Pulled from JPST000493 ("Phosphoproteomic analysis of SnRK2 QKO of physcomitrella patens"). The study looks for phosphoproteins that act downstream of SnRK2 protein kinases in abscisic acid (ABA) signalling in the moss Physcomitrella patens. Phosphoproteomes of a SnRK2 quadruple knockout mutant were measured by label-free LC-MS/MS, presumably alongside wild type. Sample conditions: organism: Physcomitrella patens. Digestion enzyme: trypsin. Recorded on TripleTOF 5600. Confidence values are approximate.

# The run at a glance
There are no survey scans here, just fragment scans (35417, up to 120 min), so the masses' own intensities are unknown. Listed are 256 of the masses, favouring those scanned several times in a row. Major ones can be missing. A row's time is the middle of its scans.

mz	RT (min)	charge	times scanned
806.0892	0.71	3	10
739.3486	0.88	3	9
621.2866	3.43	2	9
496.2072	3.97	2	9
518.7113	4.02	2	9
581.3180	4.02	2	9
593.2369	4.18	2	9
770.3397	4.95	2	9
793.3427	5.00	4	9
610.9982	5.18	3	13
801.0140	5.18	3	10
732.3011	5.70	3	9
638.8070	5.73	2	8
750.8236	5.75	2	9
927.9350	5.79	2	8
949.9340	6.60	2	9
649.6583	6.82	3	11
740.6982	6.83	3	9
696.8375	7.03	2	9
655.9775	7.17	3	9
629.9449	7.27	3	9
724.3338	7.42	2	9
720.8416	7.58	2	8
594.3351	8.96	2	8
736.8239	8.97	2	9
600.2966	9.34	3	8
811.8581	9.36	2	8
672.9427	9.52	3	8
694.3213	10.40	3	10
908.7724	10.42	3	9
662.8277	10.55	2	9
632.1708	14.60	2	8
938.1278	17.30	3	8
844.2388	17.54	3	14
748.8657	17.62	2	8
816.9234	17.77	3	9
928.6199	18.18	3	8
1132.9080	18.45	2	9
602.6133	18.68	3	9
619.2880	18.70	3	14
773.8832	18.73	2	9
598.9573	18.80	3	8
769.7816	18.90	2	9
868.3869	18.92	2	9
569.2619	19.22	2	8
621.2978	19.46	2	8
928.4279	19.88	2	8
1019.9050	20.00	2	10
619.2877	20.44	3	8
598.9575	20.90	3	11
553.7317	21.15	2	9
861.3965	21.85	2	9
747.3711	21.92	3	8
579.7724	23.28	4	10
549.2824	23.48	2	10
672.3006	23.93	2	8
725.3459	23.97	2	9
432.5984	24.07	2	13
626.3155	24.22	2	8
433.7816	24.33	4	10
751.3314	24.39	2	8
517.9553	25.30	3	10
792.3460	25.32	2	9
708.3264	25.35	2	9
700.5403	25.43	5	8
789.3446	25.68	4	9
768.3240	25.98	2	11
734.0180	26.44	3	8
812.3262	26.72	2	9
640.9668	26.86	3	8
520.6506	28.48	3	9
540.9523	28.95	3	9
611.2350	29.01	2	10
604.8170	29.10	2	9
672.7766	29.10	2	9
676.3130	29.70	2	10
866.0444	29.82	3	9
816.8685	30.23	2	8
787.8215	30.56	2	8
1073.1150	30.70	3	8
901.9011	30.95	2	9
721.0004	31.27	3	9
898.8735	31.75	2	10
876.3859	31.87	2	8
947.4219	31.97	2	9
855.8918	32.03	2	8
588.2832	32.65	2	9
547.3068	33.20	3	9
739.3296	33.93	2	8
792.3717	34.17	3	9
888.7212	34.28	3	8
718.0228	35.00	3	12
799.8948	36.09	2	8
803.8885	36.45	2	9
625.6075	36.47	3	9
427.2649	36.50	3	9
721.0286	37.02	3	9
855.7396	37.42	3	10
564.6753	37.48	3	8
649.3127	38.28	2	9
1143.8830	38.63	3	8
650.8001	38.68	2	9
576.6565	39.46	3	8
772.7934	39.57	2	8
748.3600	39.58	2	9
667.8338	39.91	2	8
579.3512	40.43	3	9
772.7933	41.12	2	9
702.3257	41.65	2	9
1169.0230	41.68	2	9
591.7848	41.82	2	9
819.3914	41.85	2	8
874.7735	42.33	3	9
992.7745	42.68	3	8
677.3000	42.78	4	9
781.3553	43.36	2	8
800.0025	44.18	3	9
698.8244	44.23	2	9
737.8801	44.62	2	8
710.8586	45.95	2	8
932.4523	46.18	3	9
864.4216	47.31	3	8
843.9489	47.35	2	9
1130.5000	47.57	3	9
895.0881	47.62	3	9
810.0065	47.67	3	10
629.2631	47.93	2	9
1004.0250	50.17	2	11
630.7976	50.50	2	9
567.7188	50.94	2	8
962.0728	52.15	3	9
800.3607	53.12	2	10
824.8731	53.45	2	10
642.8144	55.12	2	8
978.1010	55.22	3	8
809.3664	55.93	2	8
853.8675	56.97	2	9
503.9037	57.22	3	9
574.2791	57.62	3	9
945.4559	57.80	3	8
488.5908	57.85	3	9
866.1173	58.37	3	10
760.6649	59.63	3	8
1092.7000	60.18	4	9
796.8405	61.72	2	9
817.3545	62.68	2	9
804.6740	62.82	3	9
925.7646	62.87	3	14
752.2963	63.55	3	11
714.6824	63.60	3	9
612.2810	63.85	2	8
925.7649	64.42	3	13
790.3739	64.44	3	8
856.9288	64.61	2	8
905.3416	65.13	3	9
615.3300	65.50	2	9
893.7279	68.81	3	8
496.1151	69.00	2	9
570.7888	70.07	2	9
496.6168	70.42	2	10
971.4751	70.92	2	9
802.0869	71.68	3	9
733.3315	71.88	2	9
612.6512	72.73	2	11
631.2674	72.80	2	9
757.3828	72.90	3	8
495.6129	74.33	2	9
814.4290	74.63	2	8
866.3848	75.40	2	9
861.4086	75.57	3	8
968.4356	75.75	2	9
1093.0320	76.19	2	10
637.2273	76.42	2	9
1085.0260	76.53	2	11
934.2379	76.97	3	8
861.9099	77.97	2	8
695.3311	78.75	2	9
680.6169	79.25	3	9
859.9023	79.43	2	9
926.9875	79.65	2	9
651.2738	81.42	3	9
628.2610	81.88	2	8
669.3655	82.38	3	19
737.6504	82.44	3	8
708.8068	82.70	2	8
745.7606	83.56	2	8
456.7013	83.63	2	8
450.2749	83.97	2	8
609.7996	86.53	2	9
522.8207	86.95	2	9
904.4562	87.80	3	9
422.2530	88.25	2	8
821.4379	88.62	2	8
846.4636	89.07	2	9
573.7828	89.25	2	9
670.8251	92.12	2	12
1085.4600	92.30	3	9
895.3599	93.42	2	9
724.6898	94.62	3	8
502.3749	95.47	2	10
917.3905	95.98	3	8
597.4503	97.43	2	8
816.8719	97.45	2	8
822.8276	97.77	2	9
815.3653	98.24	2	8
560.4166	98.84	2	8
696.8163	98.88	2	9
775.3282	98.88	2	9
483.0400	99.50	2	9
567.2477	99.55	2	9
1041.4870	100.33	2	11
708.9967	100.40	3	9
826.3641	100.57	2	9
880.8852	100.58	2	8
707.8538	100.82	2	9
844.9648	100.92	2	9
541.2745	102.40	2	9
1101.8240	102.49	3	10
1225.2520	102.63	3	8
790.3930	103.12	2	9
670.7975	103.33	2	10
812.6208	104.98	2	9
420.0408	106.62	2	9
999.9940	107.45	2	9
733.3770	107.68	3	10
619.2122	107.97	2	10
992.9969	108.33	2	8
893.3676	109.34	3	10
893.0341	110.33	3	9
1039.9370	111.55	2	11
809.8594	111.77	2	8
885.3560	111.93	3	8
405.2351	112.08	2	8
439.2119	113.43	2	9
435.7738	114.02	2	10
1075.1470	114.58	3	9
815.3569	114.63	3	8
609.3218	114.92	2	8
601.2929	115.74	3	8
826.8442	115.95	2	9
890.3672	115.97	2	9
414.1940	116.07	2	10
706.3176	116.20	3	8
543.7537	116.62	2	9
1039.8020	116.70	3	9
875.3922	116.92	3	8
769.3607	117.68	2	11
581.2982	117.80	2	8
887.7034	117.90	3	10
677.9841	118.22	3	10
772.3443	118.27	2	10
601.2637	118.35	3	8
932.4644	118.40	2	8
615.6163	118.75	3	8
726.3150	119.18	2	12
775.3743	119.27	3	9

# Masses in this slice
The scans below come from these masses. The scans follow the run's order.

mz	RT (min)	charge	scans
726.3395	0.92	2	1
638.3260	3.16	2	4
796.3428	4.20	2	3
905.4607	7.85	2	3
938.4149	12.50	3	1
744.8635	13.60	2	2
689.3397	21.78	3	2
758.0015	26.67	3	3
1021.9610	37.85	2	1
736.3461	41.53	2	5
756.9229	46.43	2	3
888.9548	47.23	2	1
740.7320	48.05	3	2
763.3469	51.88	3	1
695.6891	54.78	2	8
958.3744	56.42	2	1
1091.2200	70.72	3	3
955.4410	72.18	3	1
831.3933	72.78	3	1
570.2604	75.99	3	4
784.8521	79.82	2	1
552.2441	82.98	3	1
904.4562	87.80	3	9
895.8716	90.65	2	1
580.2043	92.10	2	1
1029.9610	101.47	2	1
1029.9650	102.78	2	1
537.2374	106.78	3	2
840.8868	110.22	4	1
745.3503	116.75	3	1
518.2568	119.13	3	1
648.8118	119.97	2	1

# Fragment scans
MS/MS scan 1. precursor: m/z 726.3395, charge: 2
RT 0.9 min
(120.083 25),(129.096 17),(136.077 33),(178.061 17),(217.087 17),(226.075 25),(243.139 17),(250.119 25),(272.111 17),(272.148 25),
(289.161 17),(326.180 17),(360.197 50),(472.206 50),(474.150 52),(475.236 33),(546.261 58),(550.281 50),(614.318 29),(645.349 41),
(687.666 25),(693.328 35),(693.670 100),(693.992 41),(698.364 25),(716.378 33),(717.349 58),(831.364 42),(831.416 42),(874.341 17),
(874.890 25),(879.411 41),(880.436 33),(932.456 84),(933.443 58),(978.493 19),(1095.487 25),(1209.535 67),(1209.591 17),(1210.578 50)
Assignments: y2 +NR at 289.161, y3 +A at 360.197, y5 +AD at 546.261, y7 +AV at 716.378, y9 +TD at 932.456, y10 +Y at 1095.487, y11 +N at 1209.535, y7-H2O at 698.364, prec-H2O++ at 717.349, imm(Y) at 136.077
Suggested sequence: LENYTDAVADANR
Est. probability: 99%

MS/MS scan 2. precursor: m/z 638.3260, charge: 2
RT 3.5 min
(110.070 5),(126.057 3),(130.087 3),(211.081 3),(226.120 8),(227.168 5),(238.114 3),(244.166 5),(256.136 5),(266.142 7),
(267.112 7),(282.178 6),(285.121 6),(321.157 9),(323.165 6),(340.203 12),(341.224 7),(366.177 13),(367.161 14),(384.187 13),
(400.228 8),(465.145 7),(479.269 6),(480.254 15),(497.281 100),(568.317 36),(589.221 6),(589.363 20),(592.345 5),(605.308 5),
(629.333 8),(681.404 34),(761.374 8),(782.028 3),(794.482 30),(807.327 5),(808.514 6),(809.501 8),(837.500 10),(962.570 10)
Assignments: y3 +PQR at 400.228, y4 +P at 497.281, y5 +A at 568.317, y6 +L at 681.404, y7 +L at 794.482, y4-H2O at 479.269, y4-NH3 at 480.254, y9-H3PO4 at 962.570, b3-H3PO4 at 285.121, b4-H3PO4 at 384.187, int. PQ at 226.120, int. LAP at 282.178
Suggested sequence: QSS(ph)VLLAPPQR
Est. probability: 85%
Not ruled out: QS(ph)SVLLAPPQR 15%
Same sequence; the site is what is uncertain.

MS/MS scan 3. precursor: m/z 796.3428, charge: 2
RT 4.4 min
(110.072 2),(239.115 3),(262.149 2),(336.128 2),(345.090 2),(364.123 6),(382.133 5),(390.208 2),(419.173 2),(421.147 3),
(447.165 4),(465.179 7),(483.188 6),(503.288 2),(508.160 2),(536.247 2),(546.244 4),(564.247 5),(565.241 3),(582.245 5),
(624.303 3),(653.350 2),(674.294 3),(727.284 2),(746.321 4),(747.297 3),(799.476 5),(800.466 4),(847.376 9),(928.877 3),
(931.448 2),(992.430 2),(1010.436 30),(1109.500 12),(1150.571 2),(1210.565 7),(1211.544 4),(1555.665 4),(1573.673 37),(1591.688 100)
Assignments: y2 +SR at 262.149, y3 +Q at 390.208, y4 +I at 503.288, y5 +Y(ph) at 746.321, y6 +T at 847.376, y7 +Y at 1010.436, y8 +V at 1109.500, y9 +T at 1210.565, b3 +EDH at 382.133, b4 +T at 483.188, b5 +V at 582.245, y7-H2O at 992.430, y8-H2O++ at 546.244, b3-H2O at 364.123, b4-H2O at 465.179, b5-H2O at 564.247, imm(H) at 110.072
Suggested sequence: EDHTVYTY(ph)IQSR
Est. probability: 99%

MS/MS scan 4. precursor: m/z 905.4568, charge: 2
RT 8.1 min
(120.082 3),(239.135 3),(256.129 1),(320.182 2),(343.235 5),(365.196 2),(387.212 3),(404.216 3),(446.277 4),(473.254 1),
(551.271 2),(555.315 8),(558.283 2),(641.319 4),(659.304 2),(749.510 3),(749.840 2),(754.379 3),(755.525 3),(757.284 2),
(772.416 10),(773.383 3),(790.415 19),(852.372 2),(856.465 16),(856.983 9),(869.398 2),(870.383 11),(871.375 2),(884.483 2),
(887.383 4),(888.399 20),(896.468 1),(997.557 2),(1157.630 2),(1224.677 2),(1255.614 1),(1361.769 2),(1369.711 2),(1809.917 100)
Assignments: y3 +PVK at 343.235, y5 +PD at 555.315, y8 +ESI at 884.483, y9 +L at 997.557, y11 +NL at 1224.677, b11 at 1255.614, b11-H3PO4 at 1157.630, b13-H3PO4 at 1369.711, prec-H3PO4++ at 856.465, prec-H2O++ at 896.468, prec at 1809.917
Suggested sequence: APS(ph)LHNLLESIPDPVK
Est. probability: 90%

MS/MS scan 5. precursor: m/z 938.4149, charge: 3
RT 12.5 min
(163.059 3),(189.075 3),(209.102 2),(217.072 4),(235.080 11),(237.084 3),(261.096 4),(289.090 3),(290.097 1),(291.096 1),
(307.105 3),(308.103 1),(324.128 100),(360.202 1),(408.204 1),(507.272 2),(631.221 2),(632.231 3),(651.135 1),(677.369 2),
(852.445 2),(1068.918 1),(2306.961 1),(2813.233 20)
Assignments: y4 at 360.202, y9 at 852.445, y20++ at 1068.918, y22 +GL at 2306.961, b2 +AH at 209.102, b5 +GAA at 408.204, b6 +V at 507.272, b8 +GL at 677.369, prec at 2813.233
Suggested sequence: AHGAAVGLPTEEDM(ox)GNS(ph)EVGHNALGAGR
Est. probability: 45%
Not ruled out: AHGAAVGLPT(ph)EEDM(ox)GNSEVGHNALGAGR 15%
Same sequence; the site is what is uncertain.

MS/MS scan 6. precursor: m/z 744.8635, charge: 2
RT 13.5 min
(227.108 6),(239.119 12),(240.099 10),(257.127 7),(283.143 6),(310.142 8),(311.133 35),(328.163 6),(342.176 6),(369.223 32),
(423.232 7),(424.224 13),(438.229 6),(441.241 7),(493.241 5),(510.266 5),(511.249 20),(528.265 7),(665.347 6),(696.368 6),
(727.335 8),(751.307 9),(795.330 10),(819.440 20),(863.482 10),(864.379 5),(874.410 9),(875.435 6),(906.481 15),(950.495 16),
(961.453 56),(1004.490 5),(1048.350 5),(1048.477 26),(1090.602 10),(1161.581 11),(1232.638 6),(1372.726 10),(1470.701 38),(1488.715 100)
Assignments: y3 +PPR at 369.223, y6 +NTS(ph) at 751.307, y8 +PL at 961.453, y9 +S at 1048.477, y10 +L at 1161.581, b2 +QQ at 257.127, b3 +A at 328.163, b4 +L at 441.241, y8-H3PO4 at 863.482, y9-H3PO4 at 950.495, b2-NH3 at 240.099, b3-NH3 at 311.133, b4-H2O at 423.232, b4-NH3 at 424.224, b5-H2O at 510.266, b5-NH3 at 511.249, prec at 1488.715
Suggested sequence: QQALSPLNTS(ph)PPR
Est. probability: 90%
Not ruled out: QQALSPLNT(ph)SPPR 5%
Same sequence; the site is what is uncertain.

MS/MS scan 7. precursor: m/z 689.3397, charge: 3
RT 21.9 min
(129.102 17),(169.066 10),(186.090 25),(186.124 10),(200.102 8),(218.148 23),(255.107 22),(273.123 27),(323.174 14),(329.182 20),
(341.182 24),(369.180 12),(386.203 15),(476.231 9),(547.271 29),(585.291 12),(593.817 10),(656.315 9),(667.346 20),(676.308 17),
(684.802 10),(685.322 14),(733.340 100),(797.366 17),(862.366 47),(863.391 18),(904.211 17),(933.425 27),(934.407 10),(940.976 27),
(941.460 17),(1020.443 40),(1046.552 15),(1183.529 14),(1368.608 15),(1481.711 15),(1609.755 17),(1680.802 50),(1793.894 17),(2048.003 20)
Assignments: y2 +AK at 218.148, y4 +EE at 476.231, y5 +A at 547.271, y6 +E at 676.308, y7 +G at 733.340, y8 +E at 862.366, y9 +A at 933.425, y10 +S at 1020.443, y11 +Y at 1183.529, y12++ +K at 656.315, y13 +G at 1368.608, y14 +L at 1481.711, y15 +Q at 1609.755, y16 +A at 1680.802, y17 +L at 1793.894, y18++ +S at 940.976, b2 +AN at 186.090, b3 +S at 273.123, b4 +L at 386.203, b6 +AQ at 585.291, b10 at 1046.552, b13++ +SAE at 667.346, y1-H2O at 129.102, y3-H2O at 329.182, b3-H2O at 255.107, b4-NH3 at 369.180, b12-H2O++ at 593.817, int. GK at 186.124, int. AQ at 200.102
Suggested sequence: ANSLAQLGKYSAEGEAEEAK
Est. probability: 99%

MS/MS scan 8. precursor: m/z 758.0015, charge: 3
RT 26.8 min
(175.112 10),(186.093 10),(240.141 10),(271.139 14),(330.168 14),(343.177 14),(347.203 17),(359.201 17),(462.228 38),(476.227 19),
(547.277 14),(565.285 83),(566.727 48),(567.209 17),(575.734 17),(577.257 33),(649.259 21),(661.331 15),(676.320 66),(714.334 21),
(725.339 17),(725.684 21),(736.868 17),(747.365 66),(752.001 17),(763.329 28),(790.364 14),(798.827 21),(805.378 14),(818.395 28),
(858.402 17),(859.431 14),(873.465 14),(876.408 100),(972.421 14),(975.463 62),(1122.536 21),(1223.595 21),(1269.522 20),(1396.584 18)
Assignments: y3 +TAR at 347.203, y4 +D at 462.228, y5 +D at 577.257, y6 +V at 676.320, y7 +A at 747.365, y8 +E at 876.408, y9 +V at 975.463, y10 +F at 1122.536, y11 +T at 1223.595, y15++ at 805.378, b3 +RTT at 359.201, b10++ at 575.734, b11++ +F at 649.259, b12 +V at 1396.584, b13++ +E at 763.329, b14++ +A at 798.827, y8-H2O at 858.402, b2-H2O at 240.141, b5-H3PO4 at 565.285, b10-H2O++ at 566.727, b10-NH3++ at 567.209, b13-H3PO4++ at 714.334, prec-H3PO4+++ at 725.339, prec-H2O+++ at 752.001
Suggested sequence: RTTS(ph)HPSSDTFVEAVDDTAR
Est. probability: 65%
Not ruled out: RT(ph)TSHPSSDTFVEAVDDTAR 15%; RTT(ph)SHPSSDTFVEAVDDTAR 10%
Same sequence; the site is what is uncertain.

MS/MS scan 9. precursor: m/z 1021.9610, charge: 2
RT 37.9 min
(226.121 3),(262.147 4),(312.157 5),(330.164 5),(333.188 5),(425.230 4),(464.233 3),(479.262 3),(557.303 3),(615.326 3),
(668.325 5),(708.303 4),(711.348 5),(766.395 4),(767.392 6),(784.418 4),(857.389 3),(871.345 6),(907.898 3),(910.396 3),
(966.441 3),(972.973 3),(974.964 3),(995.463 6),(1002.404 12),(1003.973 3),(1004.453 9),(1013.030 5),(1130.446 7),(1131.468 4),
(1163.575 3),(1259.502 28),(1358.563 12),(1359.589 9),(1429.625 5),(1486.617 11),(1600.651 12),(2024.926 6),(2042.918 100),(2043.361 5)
Assignments: y2 +SR at 262.147, y3 +A at 333.188, y4 +M at 464.233, y6 +DE at 708.303, y7 +Y at 871.345, y8 +M at 1002.404, y9 +Q at 1130.446, y10 +E at 1259.502, y11 +V at 1358.563, y12 +A at 1429.625, y13 +G at 1486.617, y14 +N at 1600.651, y15++ +L at 857.389, y16++ +T at 907.898, b3 +DLT at 330.164, b5 +LN at 557.303, b8 +GAV at 784.418, b3-H2O at 312.157, b7-NH3 at 668.325, b8-H2O at 766.395, b8-NH3 at 767.392, prec at 2042.918
Suggested sequence: DLTLNGAVEQMYDEMASR
Est. probability: 99%

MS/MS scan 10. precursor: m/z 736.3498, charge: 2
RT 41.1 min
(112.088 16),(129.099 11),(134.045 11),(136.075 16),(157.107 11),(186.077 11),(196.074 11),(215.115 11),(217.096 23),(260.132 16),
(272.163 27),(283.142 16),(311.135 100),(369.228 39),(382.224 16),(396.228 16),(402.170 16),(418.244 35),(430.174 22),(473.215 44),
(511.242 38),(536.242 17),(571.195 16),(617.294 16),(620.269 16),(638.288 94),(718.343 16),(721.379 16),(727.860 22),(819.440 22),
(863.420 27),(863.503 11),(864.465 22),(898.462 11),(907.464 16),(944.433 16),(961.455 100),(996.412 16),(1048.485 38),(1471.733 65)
Compared with scan 6, the neutral mass is about 17.03 Da lighter. Recurring here: scan 6's y3, y8 and y9. Shifted by that mass: that scan's b3 to 311.135.
Assignments: y3 +PPR at 369.228, y8 at 961.455, y9 +S at 1048.485, b3 +(pyro)-QQA at 311.135, b5 +LS at 511.242, b7 +PL at 721.379, y1-H2O at 157.107, y8-NH3 at 944.433, a3 at 283.142, int. ALS at 272.163, imm(R-NH3) at 112.088
Suggested sequence: (pyro)-QQALSPLNTS(ph)PPR
Est. probability: 75%
Not ruled out: (pyro)-QQALSPLNT(ph)SPPR 10%
Same sequence; the site is what is uncertain.

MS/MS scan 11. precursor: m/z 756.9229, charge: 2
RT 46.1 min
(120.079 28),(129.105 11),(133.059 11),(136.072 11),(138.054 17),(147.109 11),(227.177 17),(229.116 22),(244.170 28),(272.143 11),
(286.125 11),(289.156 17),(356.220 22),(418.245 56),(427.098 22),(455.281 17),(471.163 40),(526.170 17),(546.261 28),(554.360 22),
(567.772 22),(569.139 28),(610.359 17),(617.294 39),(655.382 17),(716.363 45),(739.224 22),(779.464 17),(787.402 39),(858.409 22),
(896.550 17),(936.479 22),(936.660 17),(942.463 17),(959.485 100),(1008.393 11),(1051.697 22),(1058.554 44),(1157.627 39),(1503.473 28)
Assignments: y4 at 546.261, y5 +A at 617.294, y6 +V at 716.363, y7 +A at 787.402, y9 +TA at 959.485, y10 +V at 1058.554, y11 +V at 1157.627, b2 +LI at 227.177, b3 +E at 356.220, b4 +V at 455.281, b5 +V at 554.360, b9 at 896.550, y9-NH3 at 942.463, b8-H2O at 779.464, int. EV at 229.116
Suggested sequence: LIEVVTAAVAQENR
Est. probability: 99%

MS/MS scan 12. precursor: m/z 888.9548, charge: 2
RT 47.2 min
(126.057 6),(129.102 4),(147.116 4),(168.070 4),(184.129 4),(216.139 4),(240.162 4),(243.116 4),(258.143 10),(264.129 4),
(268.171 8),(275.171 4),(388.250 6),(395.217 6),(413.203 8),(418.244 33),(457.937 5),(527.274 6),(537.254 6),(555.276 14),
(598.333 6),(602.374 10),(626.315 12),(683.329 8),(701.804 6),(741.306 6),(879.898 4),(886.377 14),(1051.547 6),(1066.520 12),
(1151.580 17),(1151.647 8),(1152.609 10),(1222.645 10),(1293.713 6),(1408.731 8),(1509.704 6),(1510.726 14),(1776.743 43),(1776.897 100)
Assignments: y1 +K at 147.116, y2 +Q at 275.171, y3 +I at 388.250, y10 at 1151.580, y11 +A at 1222.645, b6 at 555.276, b7 +A at 626.315, b8 +G at 683.329, y1-H2O at 129.102, y2-NH3 at 258.143, prec at 1776.897
Suggested sequence: APVTDAAGEDTFTIIQK
Est. probability: 90%

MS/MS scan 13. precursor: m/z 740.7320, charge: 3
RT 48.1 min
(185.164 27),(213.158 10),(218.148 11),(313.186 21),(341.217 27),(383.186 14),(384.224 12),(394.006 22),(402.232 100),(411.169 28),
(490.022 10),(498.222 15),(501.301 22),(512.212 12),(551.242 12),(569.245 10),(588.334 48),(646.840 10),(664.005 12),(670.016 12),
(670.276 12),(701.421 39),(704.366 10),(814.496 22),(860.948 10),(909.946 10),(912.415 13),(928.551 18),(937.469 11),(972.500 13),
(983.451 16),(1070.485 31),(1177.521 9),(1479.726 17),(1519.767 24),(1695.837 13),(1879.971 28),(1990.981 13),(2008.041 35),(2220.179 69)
Assignments: y2 +AK at 218.148, y4 +PS at 402.232, y5 +V at 501.301, y6 +S at 588.334, y7 +I at 701.421, y8 +L at 814.496, y9 +N at 928.551, y15 at 1695.837, y17 +AL at 1879.971, y18 +Q at 2008.041, b2 +LV at 213.158, b3 +Q at 341.217, b13 at 1519.767, y4-H2O at 384.224, y18-NH3 at 1990.981, a2 at 185.164, prec at 2220.179, int. QAL at 313.186
Suggested sequence: LVQALC(cam)QEHNVNLISVPSAK
Est. probability: 99%

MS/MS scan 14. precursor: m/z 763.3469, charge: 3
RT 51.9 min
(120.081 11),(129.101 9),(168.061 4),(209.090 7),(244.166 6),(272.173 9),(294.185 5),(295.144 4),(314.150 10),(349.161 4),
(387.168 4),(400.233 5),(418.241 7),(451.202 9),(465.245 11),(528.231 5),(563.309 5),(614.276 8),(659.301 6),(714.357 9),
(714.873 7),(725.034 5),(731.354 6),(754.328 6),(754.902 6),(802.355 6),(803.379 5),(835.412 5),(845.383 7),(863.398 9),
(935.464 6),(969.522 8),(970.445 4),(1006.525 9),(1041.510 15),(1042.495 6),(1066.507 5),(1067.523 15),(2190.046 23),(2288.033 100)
Assignments: y2 +FK at 294.185, y4 +NG at 465.245, y9 at 1006.525, y1-H2O at 129.101, b3-H3PO4 at 314.150, b4-H3PO4 at 451.202, b7-H3PO4 at 863.398, prec at 2288.033, imm(F) at 120.081
Suggested sequence: S(ph)FPHFQHPSHALLEDNGFK
Est. probability: 85%

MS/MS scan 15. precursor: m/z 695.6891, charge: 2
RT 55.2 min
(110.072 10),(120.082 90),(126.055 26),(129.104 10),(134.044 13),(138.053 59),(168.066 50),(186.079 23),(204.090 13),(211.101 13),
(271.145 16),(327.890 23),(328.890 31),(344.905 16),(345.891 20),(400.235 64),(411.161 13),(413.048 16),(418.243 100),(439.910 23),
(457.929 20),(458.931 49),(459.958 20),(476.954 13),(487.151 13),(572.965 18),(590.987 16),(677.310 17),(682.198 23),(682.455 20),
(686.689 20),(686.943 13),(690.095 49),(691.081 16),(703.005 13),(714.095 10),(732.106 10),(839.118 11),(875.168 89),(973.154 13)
Assignments: nothing assigned
Suggested sequence: none found

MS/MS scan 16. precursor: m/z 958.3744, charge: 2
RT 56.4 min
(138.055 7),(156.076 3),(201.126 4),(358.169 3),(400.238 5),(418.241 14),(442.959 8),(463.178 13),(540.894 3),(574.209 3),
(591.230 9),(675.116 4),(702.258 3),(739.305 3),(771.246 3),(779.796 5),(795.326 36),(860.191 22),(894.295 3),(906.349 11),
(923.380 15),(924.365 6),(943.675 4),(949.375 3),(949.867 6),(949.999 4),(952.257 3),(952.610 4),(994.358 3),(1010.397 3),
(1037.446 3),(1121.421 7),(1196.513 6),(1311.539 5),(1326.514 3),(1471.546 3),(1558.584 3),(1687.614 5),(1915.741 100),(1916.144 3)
Assignments: y1 +H at 156.076, y3 +FC(cam) at 463.178, y4 +Q at 591.230, y6 +GF at 795.326, y7 +Q at 923.380, y9 +C(cam)L at 1196.513, y10 +D at 1311.539, y11 +C(cam) at 1471.546, y12 +S at 1558.584, y12++ at 779.796, y13 +E at 1687.614, b9 at 1121.421, y4-NH3 at 574.209, y7-NH3 at 906.349, a2 at 201.126, prec-H2O++ at 949.375, prec-NH3++ at 949.867, prec at 1915.741
Suggested sequence: EVESC(cam)DC(cam)LQGFQFC(cam)H
Est. probability: 99%

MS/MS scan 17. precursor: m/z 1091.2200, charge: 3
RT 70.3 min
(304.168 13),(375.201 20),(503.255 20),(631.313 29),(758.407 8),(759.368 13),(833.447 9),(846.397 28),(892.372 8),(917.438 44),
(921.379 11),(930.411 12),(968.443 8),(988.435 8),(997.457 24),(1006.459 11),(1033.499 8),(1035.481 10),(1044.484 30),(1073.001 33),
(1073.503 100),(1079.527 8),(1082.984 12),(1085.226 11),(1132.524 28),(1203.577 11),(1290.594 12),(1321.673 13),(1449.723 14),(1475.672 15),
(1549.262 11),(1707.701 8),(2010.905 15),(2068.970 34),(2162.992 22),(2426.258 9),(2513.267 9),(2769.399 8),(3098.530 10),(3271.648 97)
Assignments: y3 +AER at 375.201, y4 +Q at 503.255, y5 +Q at 631.313, y6 +Q at 759.368, y7 +S at 846.397, y8 +A at 917.438, y10 +SQ at 1132.524, y11 +A at 1203.577, y12 +S at 1290.594, y14 +AN at 1475.672, b8 at 758.407, b26 at 2426.258, b27 +S at 2513.267, b29 +QQ at 2769.399, b32++ +QAE at 1549.262, b18-H2O++ at 833.447, prec-H2O+++ at 1085.226, prec at 3271.648
Suggested sequence: KVTDATAALNAAAAALTELANSASQASQQQAER
Est. probability: 90%

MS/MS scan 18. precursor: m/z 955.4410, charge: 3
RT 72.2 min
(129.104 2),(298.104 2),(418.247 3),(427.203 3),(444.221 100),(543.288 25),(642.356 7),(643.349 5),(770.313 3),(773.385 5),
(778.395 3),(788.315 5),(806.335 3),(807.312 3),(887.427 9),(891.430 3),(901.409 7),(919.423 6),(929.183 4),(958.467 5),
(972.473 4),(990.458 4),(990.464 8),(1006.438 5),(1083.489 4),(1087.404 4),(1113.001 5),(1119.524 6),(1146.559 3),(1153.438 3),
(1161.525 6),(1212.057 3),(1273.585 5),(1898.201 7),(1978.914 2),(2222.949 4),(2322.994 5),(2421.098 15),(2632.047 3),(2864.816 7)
Assignments: y4 at 444.221, y5 +V at 543.288, y6 +V at 642.356, y7 +M at 773.385, y8 +N at 887.427, y9 +A at 958.467, y12 +GEE at 1273.585, b8 at 806.335, b9 +L at 919.423, b10 +S at 1006.438, b11 +I at 1119.524, b21 at 2222.949, b23 +VV at 2421.098, b8-H2O at 788.315, b9-H2O at 901.409
Suggested sequence: TTDC(cam)TGGILSIQTDQGEEANMVVPGDR
Est. probability: 90%

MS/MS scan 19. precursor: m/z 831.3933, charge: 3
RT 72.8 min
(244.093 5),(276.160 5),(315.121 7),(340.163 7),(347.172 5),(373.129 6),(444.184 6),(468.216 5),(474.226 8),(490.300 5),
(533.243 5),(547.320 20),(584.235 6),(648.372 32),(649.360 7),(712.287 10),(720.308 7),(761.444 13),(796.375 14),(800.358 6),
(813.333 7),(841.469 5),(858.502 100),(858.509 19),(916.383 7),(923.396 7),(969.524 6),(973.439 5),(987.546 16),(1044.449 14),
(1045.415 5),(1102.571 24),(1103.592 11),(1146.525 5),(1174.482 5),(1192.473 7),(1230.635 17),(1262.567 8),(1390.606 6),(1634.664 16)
Assignments: y4 at 490.300, y5 +G at 547.320, y6 +T at 648.372, y7 +I at 761.444, y8 +P at 858.502, y9 +E at 987.546, y10 +D at 1102.571, y11 +Q at 1230.635, b6 at 584.235, b7 +Q at 712.287, b9 +GF at 916.383, b10 +Q at 1044.449, b12 +FA at 1262.567, b13 +Q at 1390.606, b15 +DE at 1634.664, y8-NH3 at 841.469, y9-H2O at 969.524, b11-NH3 at 1174.482, int. QD at 244.093, int. PGGQ at 340.163, int. QFA at 347.172
Suggested sequence: DEPGGQQGFQFAQDEPITGTITR
Est. probability: 99%

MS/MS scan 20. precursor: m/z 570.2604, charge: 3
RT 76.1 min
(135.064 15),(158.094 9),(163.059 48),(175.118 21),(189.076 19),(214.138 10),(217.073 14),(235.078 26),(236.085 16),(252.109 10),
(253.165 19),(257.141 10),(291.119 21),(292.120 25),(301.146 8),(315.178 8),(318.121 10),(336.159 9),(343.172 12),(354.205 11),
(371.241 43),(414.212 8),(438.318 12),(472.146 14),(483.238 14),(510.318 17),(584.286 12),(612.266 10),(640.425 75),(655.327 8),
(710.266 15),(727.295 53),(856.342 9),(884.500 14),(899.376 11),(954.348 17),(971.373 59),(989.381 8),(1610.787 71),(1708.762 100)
Assignments: y1 +R at 175.118, y3 +PV at 371.241, y5 +IR at 640.425, y7 +ED at 884.500, b3 +RGE at 343.172, b4 +A at 414.212, y1-NH3 at 158.094, y4-NH3 at 510.318, b5-H3PO4 at 483.238, b6-H3PO4 at 612.266, b7-H3PO4 at 727.295, b8-H3PO4 at 856.342, b9-H3PO4 at 971.373, a3 at 315.178, prec at 1708.762
Suggested sequence: RGEAS(ph)EDEDIRPVR
Est. probability: 99%

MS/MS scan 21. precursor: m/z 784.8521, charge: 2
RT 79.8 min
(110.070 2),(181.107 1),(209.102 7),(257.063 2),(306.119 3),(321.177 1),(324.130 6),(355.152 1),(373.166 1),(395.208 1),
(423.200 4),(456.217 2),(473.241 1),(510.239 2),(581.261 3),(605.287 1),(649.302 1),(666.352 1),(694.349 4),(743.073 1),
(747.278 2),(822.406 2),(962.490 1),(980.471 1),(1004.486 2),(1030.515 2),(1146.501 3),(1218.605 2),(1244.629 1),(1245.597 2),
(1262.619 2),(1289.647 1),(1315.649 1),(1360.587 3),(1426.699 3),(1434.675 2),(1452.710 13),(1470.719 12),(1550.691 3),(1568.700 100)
Assignments: y3 +SSK at 321.177, y7 at 747.278, y11 at 1146.501, y12 +V at 1245.597, y13 +D at 1360.587, b2 +HA at 209.102, b3 +D at 324.130, b4 +V at 423.200, b5 +S at 510.239, b6 +A at 581.261, b7 +L at 694.349, b8 +Q at 822.406, b10 +SA at 980.471, y13-H3PO4 at 1262.619, b3-H2O at 306.119, a2 at 181.107, a7 at 666.352, imm(H) at 110.070
Suggested sequence: HADVSALQSATS(ph)SSK
Est. probability: 55%
Not ruled out: HADVSALQSAT(ph)SSSK 25%; HADVSALQSATSSS(ph)K 5%
Same sequence; the site is what is uncertain.

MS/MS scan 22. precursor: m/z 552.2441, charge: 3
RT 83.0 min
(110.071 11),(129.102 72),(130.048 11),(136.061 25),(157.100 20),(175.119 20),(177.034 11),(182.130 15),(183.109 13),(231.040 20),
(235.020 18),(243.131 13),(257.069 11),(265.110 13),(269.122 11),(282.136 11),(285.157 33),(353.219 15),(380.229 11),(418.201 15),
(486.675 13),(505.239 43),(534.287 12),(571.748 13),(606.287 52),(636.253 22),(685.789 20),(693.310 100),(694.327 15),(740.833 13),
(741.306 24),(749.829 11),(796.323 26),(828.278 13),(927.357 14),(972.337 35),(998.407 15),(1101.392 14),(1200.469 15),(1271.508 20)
Assignments: y1 +R at 175.119, y3 +NE at 418.201, y4 +S at 505.239, y5 +T at 606.287, y6 +S at 693.310, y7 +C(gsh) at 1101.392, y8 +V at 1200.469, y9 +A at 1271.508, y9++ at 636.253, y10++ +V at 685.789, y11++ +Q at 749.829, b2 +GV at 157.100, b3 +Q at 285.157, y11-NH3++ at 741.306, a2 at 129.102
Suggested sequence: GVQVAVC(gsh)STSNER
Est. probability: 90%

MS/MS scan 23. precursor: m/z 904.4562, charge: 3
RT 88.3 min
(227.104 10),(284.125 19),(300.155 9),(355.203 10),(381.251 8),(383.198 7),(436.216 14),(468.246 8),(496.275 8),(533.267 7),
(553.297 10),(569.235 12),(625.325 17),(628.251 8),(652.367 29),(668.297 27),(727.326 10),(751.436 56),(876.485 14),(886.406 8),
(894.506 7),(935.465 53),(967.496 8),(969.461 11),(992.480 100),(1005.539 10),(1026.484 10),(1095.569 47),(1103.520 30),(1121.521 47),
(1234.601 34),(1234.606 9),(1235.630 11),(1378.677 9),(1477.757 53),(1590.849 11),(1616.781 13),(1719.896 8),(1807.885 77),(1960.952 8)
Assignments: y5 at 569.235, y6 +V at 668.297, y9 +PAV at 935.465, y10 +G at 992.480, y11 +E at 1121.521, y12 +I at 1234.606, y16 at 1616.781, y20 at 1960.952, b5 at 468.246, b7 +AL at 652.367, b8 +V at 751.436, b10 +SE at 967.496, b12 +GA at 1095.569, b15 +PEG at 1378.677, b16 +V at 1477.757, b17 +I at 1590.849, b18 +E at 1719.896, y10-H3PO4 at 894.506, y11-H2O at 1103.520, int. PE at 227.104, int. DPA at 284.125, int. IEG at 300.155, int. PALV at 381.251, int. PEGVI at 496.275
Suggested sequence: VGVDPALVSEGAPEGVIEGPAVVSS(ph)PAK
Est. probability: 75%
Not ruled out: VGVDPALVSEGAPEGVIEGPAVVS(ph)SPAK 15%
Same sequence; the site is what is uncertain.

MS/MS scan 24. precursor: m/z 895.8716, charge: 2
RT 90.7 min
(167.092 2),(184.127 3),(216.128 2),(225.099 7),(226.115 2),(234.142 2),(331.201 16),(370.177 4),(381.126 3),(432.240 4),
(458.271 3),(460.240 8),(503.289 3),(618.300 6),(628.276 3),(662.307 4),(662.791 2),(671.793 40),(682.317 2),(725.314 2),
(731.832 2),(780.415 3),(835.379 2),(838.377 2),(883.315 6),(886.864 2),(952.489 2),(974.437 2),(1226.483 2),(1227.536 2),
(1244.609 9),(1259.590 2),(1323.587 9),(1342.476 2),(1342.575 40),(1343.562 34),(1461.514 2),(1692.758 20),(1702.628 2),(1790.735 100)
Assignments: y2 +SK at 234.142, y3 +P at 331.201, y4 +T at 432.240, y5 +A at 503.289, y6 +D at 618.300, y12 at 1323.587, y12++ at 662.307, y12-CH4SO at 1259.590, b4-H3PO4 at 370.177, b12-NH3 at 1342.476, prec-H2O++ at 886.864, prec at 1790.735
Suggested sequence: VNSS(ph)PSM(ox)C(cam)TLDATPSK
Est. probability: 70%
Not ruled out: VNS(ph)SPSM(ox)C(cam)TLDATPSK 20%
Same sequence; the site is what is uncertain.

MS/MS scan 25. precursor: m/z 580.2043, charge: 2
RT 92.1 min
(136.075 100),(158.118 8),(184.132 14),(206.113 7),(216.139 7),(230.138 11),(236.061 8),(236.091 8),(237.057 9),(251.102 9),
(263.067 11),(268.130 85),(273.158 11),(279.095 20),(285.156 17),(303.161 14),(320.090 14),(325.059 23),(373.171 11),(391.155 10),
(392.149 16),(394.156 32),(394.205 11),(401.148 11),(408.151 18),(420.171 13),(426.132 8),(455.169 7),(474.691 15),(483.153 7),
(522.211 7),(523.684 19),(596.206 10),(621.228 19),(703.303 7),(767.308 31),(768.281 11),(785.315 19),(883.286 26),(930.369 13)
Assignments: y3 +SS(ph)K at 401.148, y5 +GY at 621.228, y6 +M(ox) at 768.281, y7 +D at 883.286, y8++ +Y at 523.684, b3 +(ac)-AYD at 392.149, b5 +M(ox)G at 596.206, y2-H3PO4 at 216.139, y3-H3PO4 at 303.161, y7-H3PO4 at 785.315, y8-H3PO4++ at 474.691, int. DM(ox)G at 320.090, imm(Y) at 136.075
Suggested sequence: (ac)-AYDM(ox)GYSS(ph)K
Est. probability: 85%
Not ruled out: (ac)-AYDM(ox)GYS(ph)SK 10%
Same sequence; the site is what is uncertain.

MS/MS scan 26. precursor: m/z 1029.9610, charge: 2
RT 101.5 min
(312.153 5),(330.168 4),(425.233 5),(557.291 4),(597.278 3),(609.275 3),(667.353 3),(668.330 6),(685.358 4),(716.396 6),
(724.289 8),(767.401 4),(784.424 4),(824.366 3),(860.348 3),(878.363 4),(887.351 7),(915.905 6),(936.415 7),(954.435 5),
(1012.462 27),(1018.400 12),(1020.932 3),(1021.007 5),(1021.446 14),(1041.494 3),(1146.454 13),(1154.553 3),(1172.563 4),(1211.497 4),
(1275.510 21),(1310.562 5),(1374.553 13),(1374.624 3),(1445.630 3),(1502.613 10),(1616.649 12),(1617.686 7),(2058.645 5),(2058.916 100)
Compared with scan 9, the neutral mass is about 16.00 Da heavier. Recurring here: scan 9's b3, b5 and b8. Moved by the same mass: that scan's y6 to 724.289, y7 to 887.351, y8 to 1018.400, y9 to 1146.454, y10 to 1275.510.
Assignments: y5 at 609.275, y6 +D at 724.289, y7 +Y at 887.351, y8 +M at 1018.400, y9 +Q at 1146.454, y10 +E at 1275.510, y11 +V at 1374.553, y12 +A at 1445.630, y13 +G at 1502.613, y14 +N at 1616.649, y16++ +TL at 915.905, b3 +DLT at 330.168, b5 +LN at 557.291, b7 +GA at 685.358, b8 +V at 784.424, b11 +EQM at 1172.563, y10-CH4SO at 1211.497, y11-CH4SO at 1310.562, b3-H2O at 312.153, b4-H2O at 425.233, b6-NH3 at 597.278, b7-H2O at 667.353, b7-NH3 at 668.330, b8-NH3 at 767.401, b11-H2O at 1154.553, prec-NH3++ at 1021.446, prec at 2058.916
Suggested sequence: DLTLNGAVEQMYDEM(ox)ASR
Est. probability: 99%

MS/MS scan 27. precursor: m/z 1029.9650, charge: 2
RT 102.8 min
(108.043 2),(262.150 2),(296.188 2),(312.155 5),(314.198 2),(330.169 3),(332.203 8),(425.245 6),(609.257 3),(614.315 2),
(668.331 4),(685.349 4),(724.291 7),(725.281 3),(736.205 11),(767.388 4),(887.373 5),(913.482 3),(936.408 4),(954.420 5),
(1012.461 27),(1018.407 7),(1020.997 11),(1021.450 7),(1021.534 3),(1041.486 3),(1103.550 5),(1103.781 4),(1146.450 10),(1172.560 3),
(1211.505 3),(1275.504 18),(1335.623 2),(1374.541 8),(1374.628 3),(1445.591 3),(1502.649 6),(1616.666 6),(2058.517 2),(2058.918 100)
The same precursor as scan 26. Shared peaks include that scan's b7, b11, y6, y8, y9, y10, y11 and y14.
Assignments: y2 +SR at 262.150, y5 +EM(ox)A at 609.257, y6 +D at 724.291, y7 +Y at 887.373, y8 +M at 1018.407, y9 +Q at 1146.450, y10 +E at 1275.504, y11 +V at 1374.541, y12 +A at 1445.591, y13 +G at 1502.649, y14 +N at 1616.666, b3 +DLT at 330.169, b6 +LNG at 614.315, b7 +A at 685.349, b11 at 1172.560, b12 +Y at 1335.623, y10-CH4SO at 1211.505, b3-H2O at 312.155, b4-H2O at 425.245, b7-NH3 at 668.331, b8-NH3 at 767.388, prec-NH3++ at 1021.450, prec at 2058.918
Suggested sequence: DLTLNGAVEQMYDEM(ox)ASR
Est. probability: 90%

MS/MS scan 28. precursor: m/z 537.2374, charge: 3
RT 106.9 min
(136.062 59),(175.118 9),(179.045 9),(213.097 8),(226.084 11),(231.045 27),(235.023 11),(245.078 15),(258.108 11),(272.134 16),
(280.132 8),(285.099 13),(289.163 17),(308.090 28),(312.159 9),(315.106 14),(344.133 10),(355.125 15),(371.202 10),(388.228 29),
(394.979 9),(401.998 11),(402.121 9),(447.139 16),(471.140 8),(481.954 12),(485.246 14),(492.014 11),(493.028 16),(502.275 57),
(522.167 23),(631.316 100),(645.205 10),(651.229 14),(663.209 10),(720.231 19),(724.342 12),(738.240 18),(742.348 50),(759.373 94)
Assignments: y1 +R at 175.118, y2 +N at 289.163, y3 +V at 388.228, y4 +N at 502.275, y5 +E at 631.316, y6 +Q at 759.373, b2 +C(gsh)L at 522.167, b4 +ES at 738.240, y2-NH3 at 272.134, y3-NH3 at 371.202, y4-NH3 at 485.246, y6-NH3 at 742.348, b4-H2O at 720.231, int. QE at 258.108
Suggested sequence: C(gsh)LESLQENVNR
Est. probability: 85%

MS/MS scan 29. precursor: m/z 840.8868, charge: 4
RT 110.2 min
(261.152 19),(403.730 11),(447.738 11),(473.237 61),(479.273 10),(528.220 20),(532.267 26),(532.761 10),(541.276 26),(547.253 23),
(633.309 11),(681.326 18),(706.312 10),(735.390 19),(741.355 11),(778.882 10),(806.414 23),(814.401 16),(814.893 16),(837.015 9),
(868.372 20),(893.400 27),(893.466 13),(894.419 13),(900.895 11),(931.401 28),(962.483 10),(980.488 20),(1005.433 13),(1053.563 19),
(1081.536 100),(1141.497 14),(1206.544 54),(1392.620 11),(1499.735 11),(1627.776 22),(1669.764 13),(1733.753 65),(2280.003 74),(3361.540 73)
Assignments: y2 +NK at 261.152, y4 +PD at 473.237, y6 +AH at 681.326, y8 +PD at 893.400, y11 +PSE at 1206.544, y13 +GE at 1392.620, y16 +PPM(ox) at 1733.753, y18++ +GA at 931.401, y22 at 2280.003, b4 at 479.273, b6 +QQ at 735.390, b7 +A at 806.414, b8 +S at 893.466, b9 +S at 980.488, b10 +T at 1081.536, b10++ at 541.276, b12++ +PS at 633.309, b14 +SF at 1499.735, b15++ +G at 778.882, b16 +A at 1627.776, b16++ at 814.401, y9-NH3 at 1005.433, b9-H2O at 962.483, b10-H2O++ at 532.267, b10-NH3++ at 532.761, b14-H2O++ at 741.355, int. PSSFGA at 547.253
Suggested sequence: RPPQQQASSTPSSFGAPPM(ox)GEPSEPDAHPDNK
Est. probability: 99%

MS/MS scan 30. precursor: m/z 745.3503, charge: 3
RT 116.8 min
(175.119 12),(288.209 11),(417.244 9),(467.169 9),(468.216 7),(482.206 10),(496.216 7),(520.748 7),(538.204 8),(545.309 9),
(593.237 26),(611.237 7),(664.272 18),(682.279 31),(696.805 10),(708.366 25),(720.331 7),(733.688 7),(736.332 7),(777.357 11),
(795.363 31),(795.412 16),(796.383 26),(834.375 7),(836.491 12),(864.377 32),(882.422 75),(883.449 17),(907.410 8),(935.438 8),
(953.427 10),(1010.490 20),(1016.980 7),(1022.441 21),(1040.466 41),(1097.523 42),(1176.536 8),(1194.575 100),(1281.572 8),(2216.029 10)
Assignments: y1 +R at 175.119, y3 +EL at 417.244, y4 +Q at 545.309, y5 +Y at 708.366, y7 +SS at 882.422, y8 +Q at 1010.490, y9 +S at 1097.523, y10 +P at 1194.575, b5 at 496.216, b6 +D at 611.237, b7 +A at 682.279, b8 +I at 795.363, b10 +SA at 953.427, b11 +S at 1040.466, b15++ at 720.331, b6-H2O at 593.237, b7-H2O at 664.272, b8-H2O at 777.357, b9-H2O at 864.377, b10-H2O++ at 468.216, b11-H2O at 1022.441
Suggested sequence: ETGHADAISASPSQSSYQELR
Est. probability: 99%

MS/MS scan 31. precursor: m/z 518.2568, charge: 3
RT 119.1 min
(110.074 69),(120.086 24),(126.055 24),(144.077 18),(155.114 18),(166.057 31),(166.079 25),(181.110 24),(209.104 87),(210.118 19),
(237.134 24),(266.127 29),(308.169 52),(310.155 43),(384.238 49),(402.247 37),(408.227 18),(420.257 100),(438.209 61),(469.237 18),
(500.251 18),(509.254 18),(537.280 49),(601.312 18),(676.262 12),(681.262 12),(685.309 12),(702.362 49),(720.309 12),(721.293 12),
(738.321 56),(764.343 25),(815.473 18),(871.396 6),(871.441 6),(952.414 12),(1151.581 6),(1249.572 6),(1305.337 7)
Assignments: y5 at 601.312, y6 +T at 702.362, y7++ +I at 408.227, b2 +AH at 209.104, b5 +VSN at 509.254, b7 +ND at 738.321, b7-H2O at 720.309, b7-NH3 at 721.293, a2 at 181.110, int. TAH at 310.155, int. HVSN at 438.209, imm(H) at 110.074
Suggested sequence: AHVSNNDITAHQVF
Est. probability: 90%

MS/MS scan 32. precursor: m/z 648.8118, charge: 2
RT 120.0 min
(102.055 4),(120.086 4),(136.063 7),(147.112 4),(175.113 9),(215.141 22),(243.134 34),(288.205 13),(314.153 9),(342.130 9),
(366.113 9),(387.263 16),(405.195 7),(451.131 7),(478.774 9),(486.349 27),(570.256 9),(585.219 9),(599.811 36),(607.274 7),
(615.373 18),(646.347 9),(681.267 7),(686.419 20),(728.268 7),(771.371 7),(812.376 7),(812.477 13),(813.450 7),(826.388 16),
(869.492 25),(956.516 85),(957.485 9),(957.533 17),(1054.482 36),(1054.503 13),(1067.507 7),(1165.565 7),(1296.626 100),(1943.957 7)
Assignments: y2 +LR at 288.205, y4 +VV at 486.349, y5 +E at 615.373, y6 +A at 686.419, y10 at 1054.503, b2 +LE at 243.134, y8-H3PO4 at 812.477, y9-H3PO4 at 869.492, y10-H3PO4 at 956.516, b9-H3PO4 at 812.376, a2 at 215.141, prec at 1296.626, imm(E) at 102.055
Suggested sequence: LESGGS(ph)AEVVLR
Est. probability: 98%

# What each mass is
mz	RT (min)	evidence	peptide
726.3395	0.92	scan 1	LENYTDAVADANR
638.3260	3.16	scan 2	QSS(ph)VLLAPPQR (site uncertain)
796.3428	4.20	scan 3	EDHTVYTY(ph)IQSR
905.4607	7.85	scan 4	APS(ph)LHNLLESIPDPVK
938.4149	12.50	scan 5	AHGAAVGLPTEEDM(ox)GNS(ph)EVGHNALGAGR (only a guess)
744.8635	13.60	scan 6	QQALSPLNTS(ph)PPR (site uncertain)
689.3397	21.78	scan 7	ANSLAQLGKYSAEGEAEEAK
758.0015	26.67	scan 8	RTTS(ph)HPSSDTFVEAVDDTAR (site uncertain)
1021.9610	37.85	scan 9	DLTLNGAVEQMYDEMASR
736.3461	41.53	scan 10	(pyro)-QQALSPLNTS(ph)PPR (site uncertain)
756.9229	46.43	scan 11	LIEVVTAAVAQENR
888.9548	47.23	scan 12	APVTDAAGEDTFTIIQK
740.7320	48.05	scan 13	LVQALC(cam)QEHNVNLISVPSAK
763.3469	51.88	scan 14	S(ph)FPHFQHPSHALLEDNGFK
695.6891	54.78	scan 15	not assigned
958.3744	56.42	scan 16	EVESC(cam)DC(cam)LQGFQFC(cam)H
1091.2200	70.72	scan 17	KVTDATAALNAAAAALTELANSASQASQQQAER
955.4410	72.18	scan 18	TTDC(cam)TGGILSIQTDQGEEANMVVPGDR
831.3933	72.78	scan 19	DEPGGQQGFQFAQDEPITGTITR
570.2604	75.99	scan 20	RGEAS(ph)EDEDIRPVR
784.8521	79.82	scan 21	HADVSALQSATS(ph)SSK (site uncertain)
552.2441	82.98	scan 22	GVQVAVC(gsh)STSNER
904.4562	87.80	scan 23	VGVDPALVSEGAPEGVIEGPAVVSS(ph)PAK (site uncertain)
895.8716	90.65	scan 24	VNSS(ph)PSM(ox)C(cam)TLDATPSK (site uncertain)
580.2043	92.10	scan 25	(ac)-AYDM(ox)GYSS(ph)K (site uncertain)
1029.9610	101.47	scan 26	DLTLNGAVEQMYDEM(ox)ASR
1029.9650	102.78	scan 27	DLTLNGAVEQMYDEM(ox)ASR
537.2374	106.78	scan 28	C(gsh)LESLQENVNR
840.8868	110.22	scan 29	RPPQQQASSTPSSFGAPPM(ox)GEPSEPDAHPDNK
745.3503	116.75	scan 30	ETGHADAISASPSQSSYQELR
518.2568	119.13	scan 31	AHVSNNDITAHQVF
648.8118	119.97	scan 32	LESGGS(ph)AEVVLR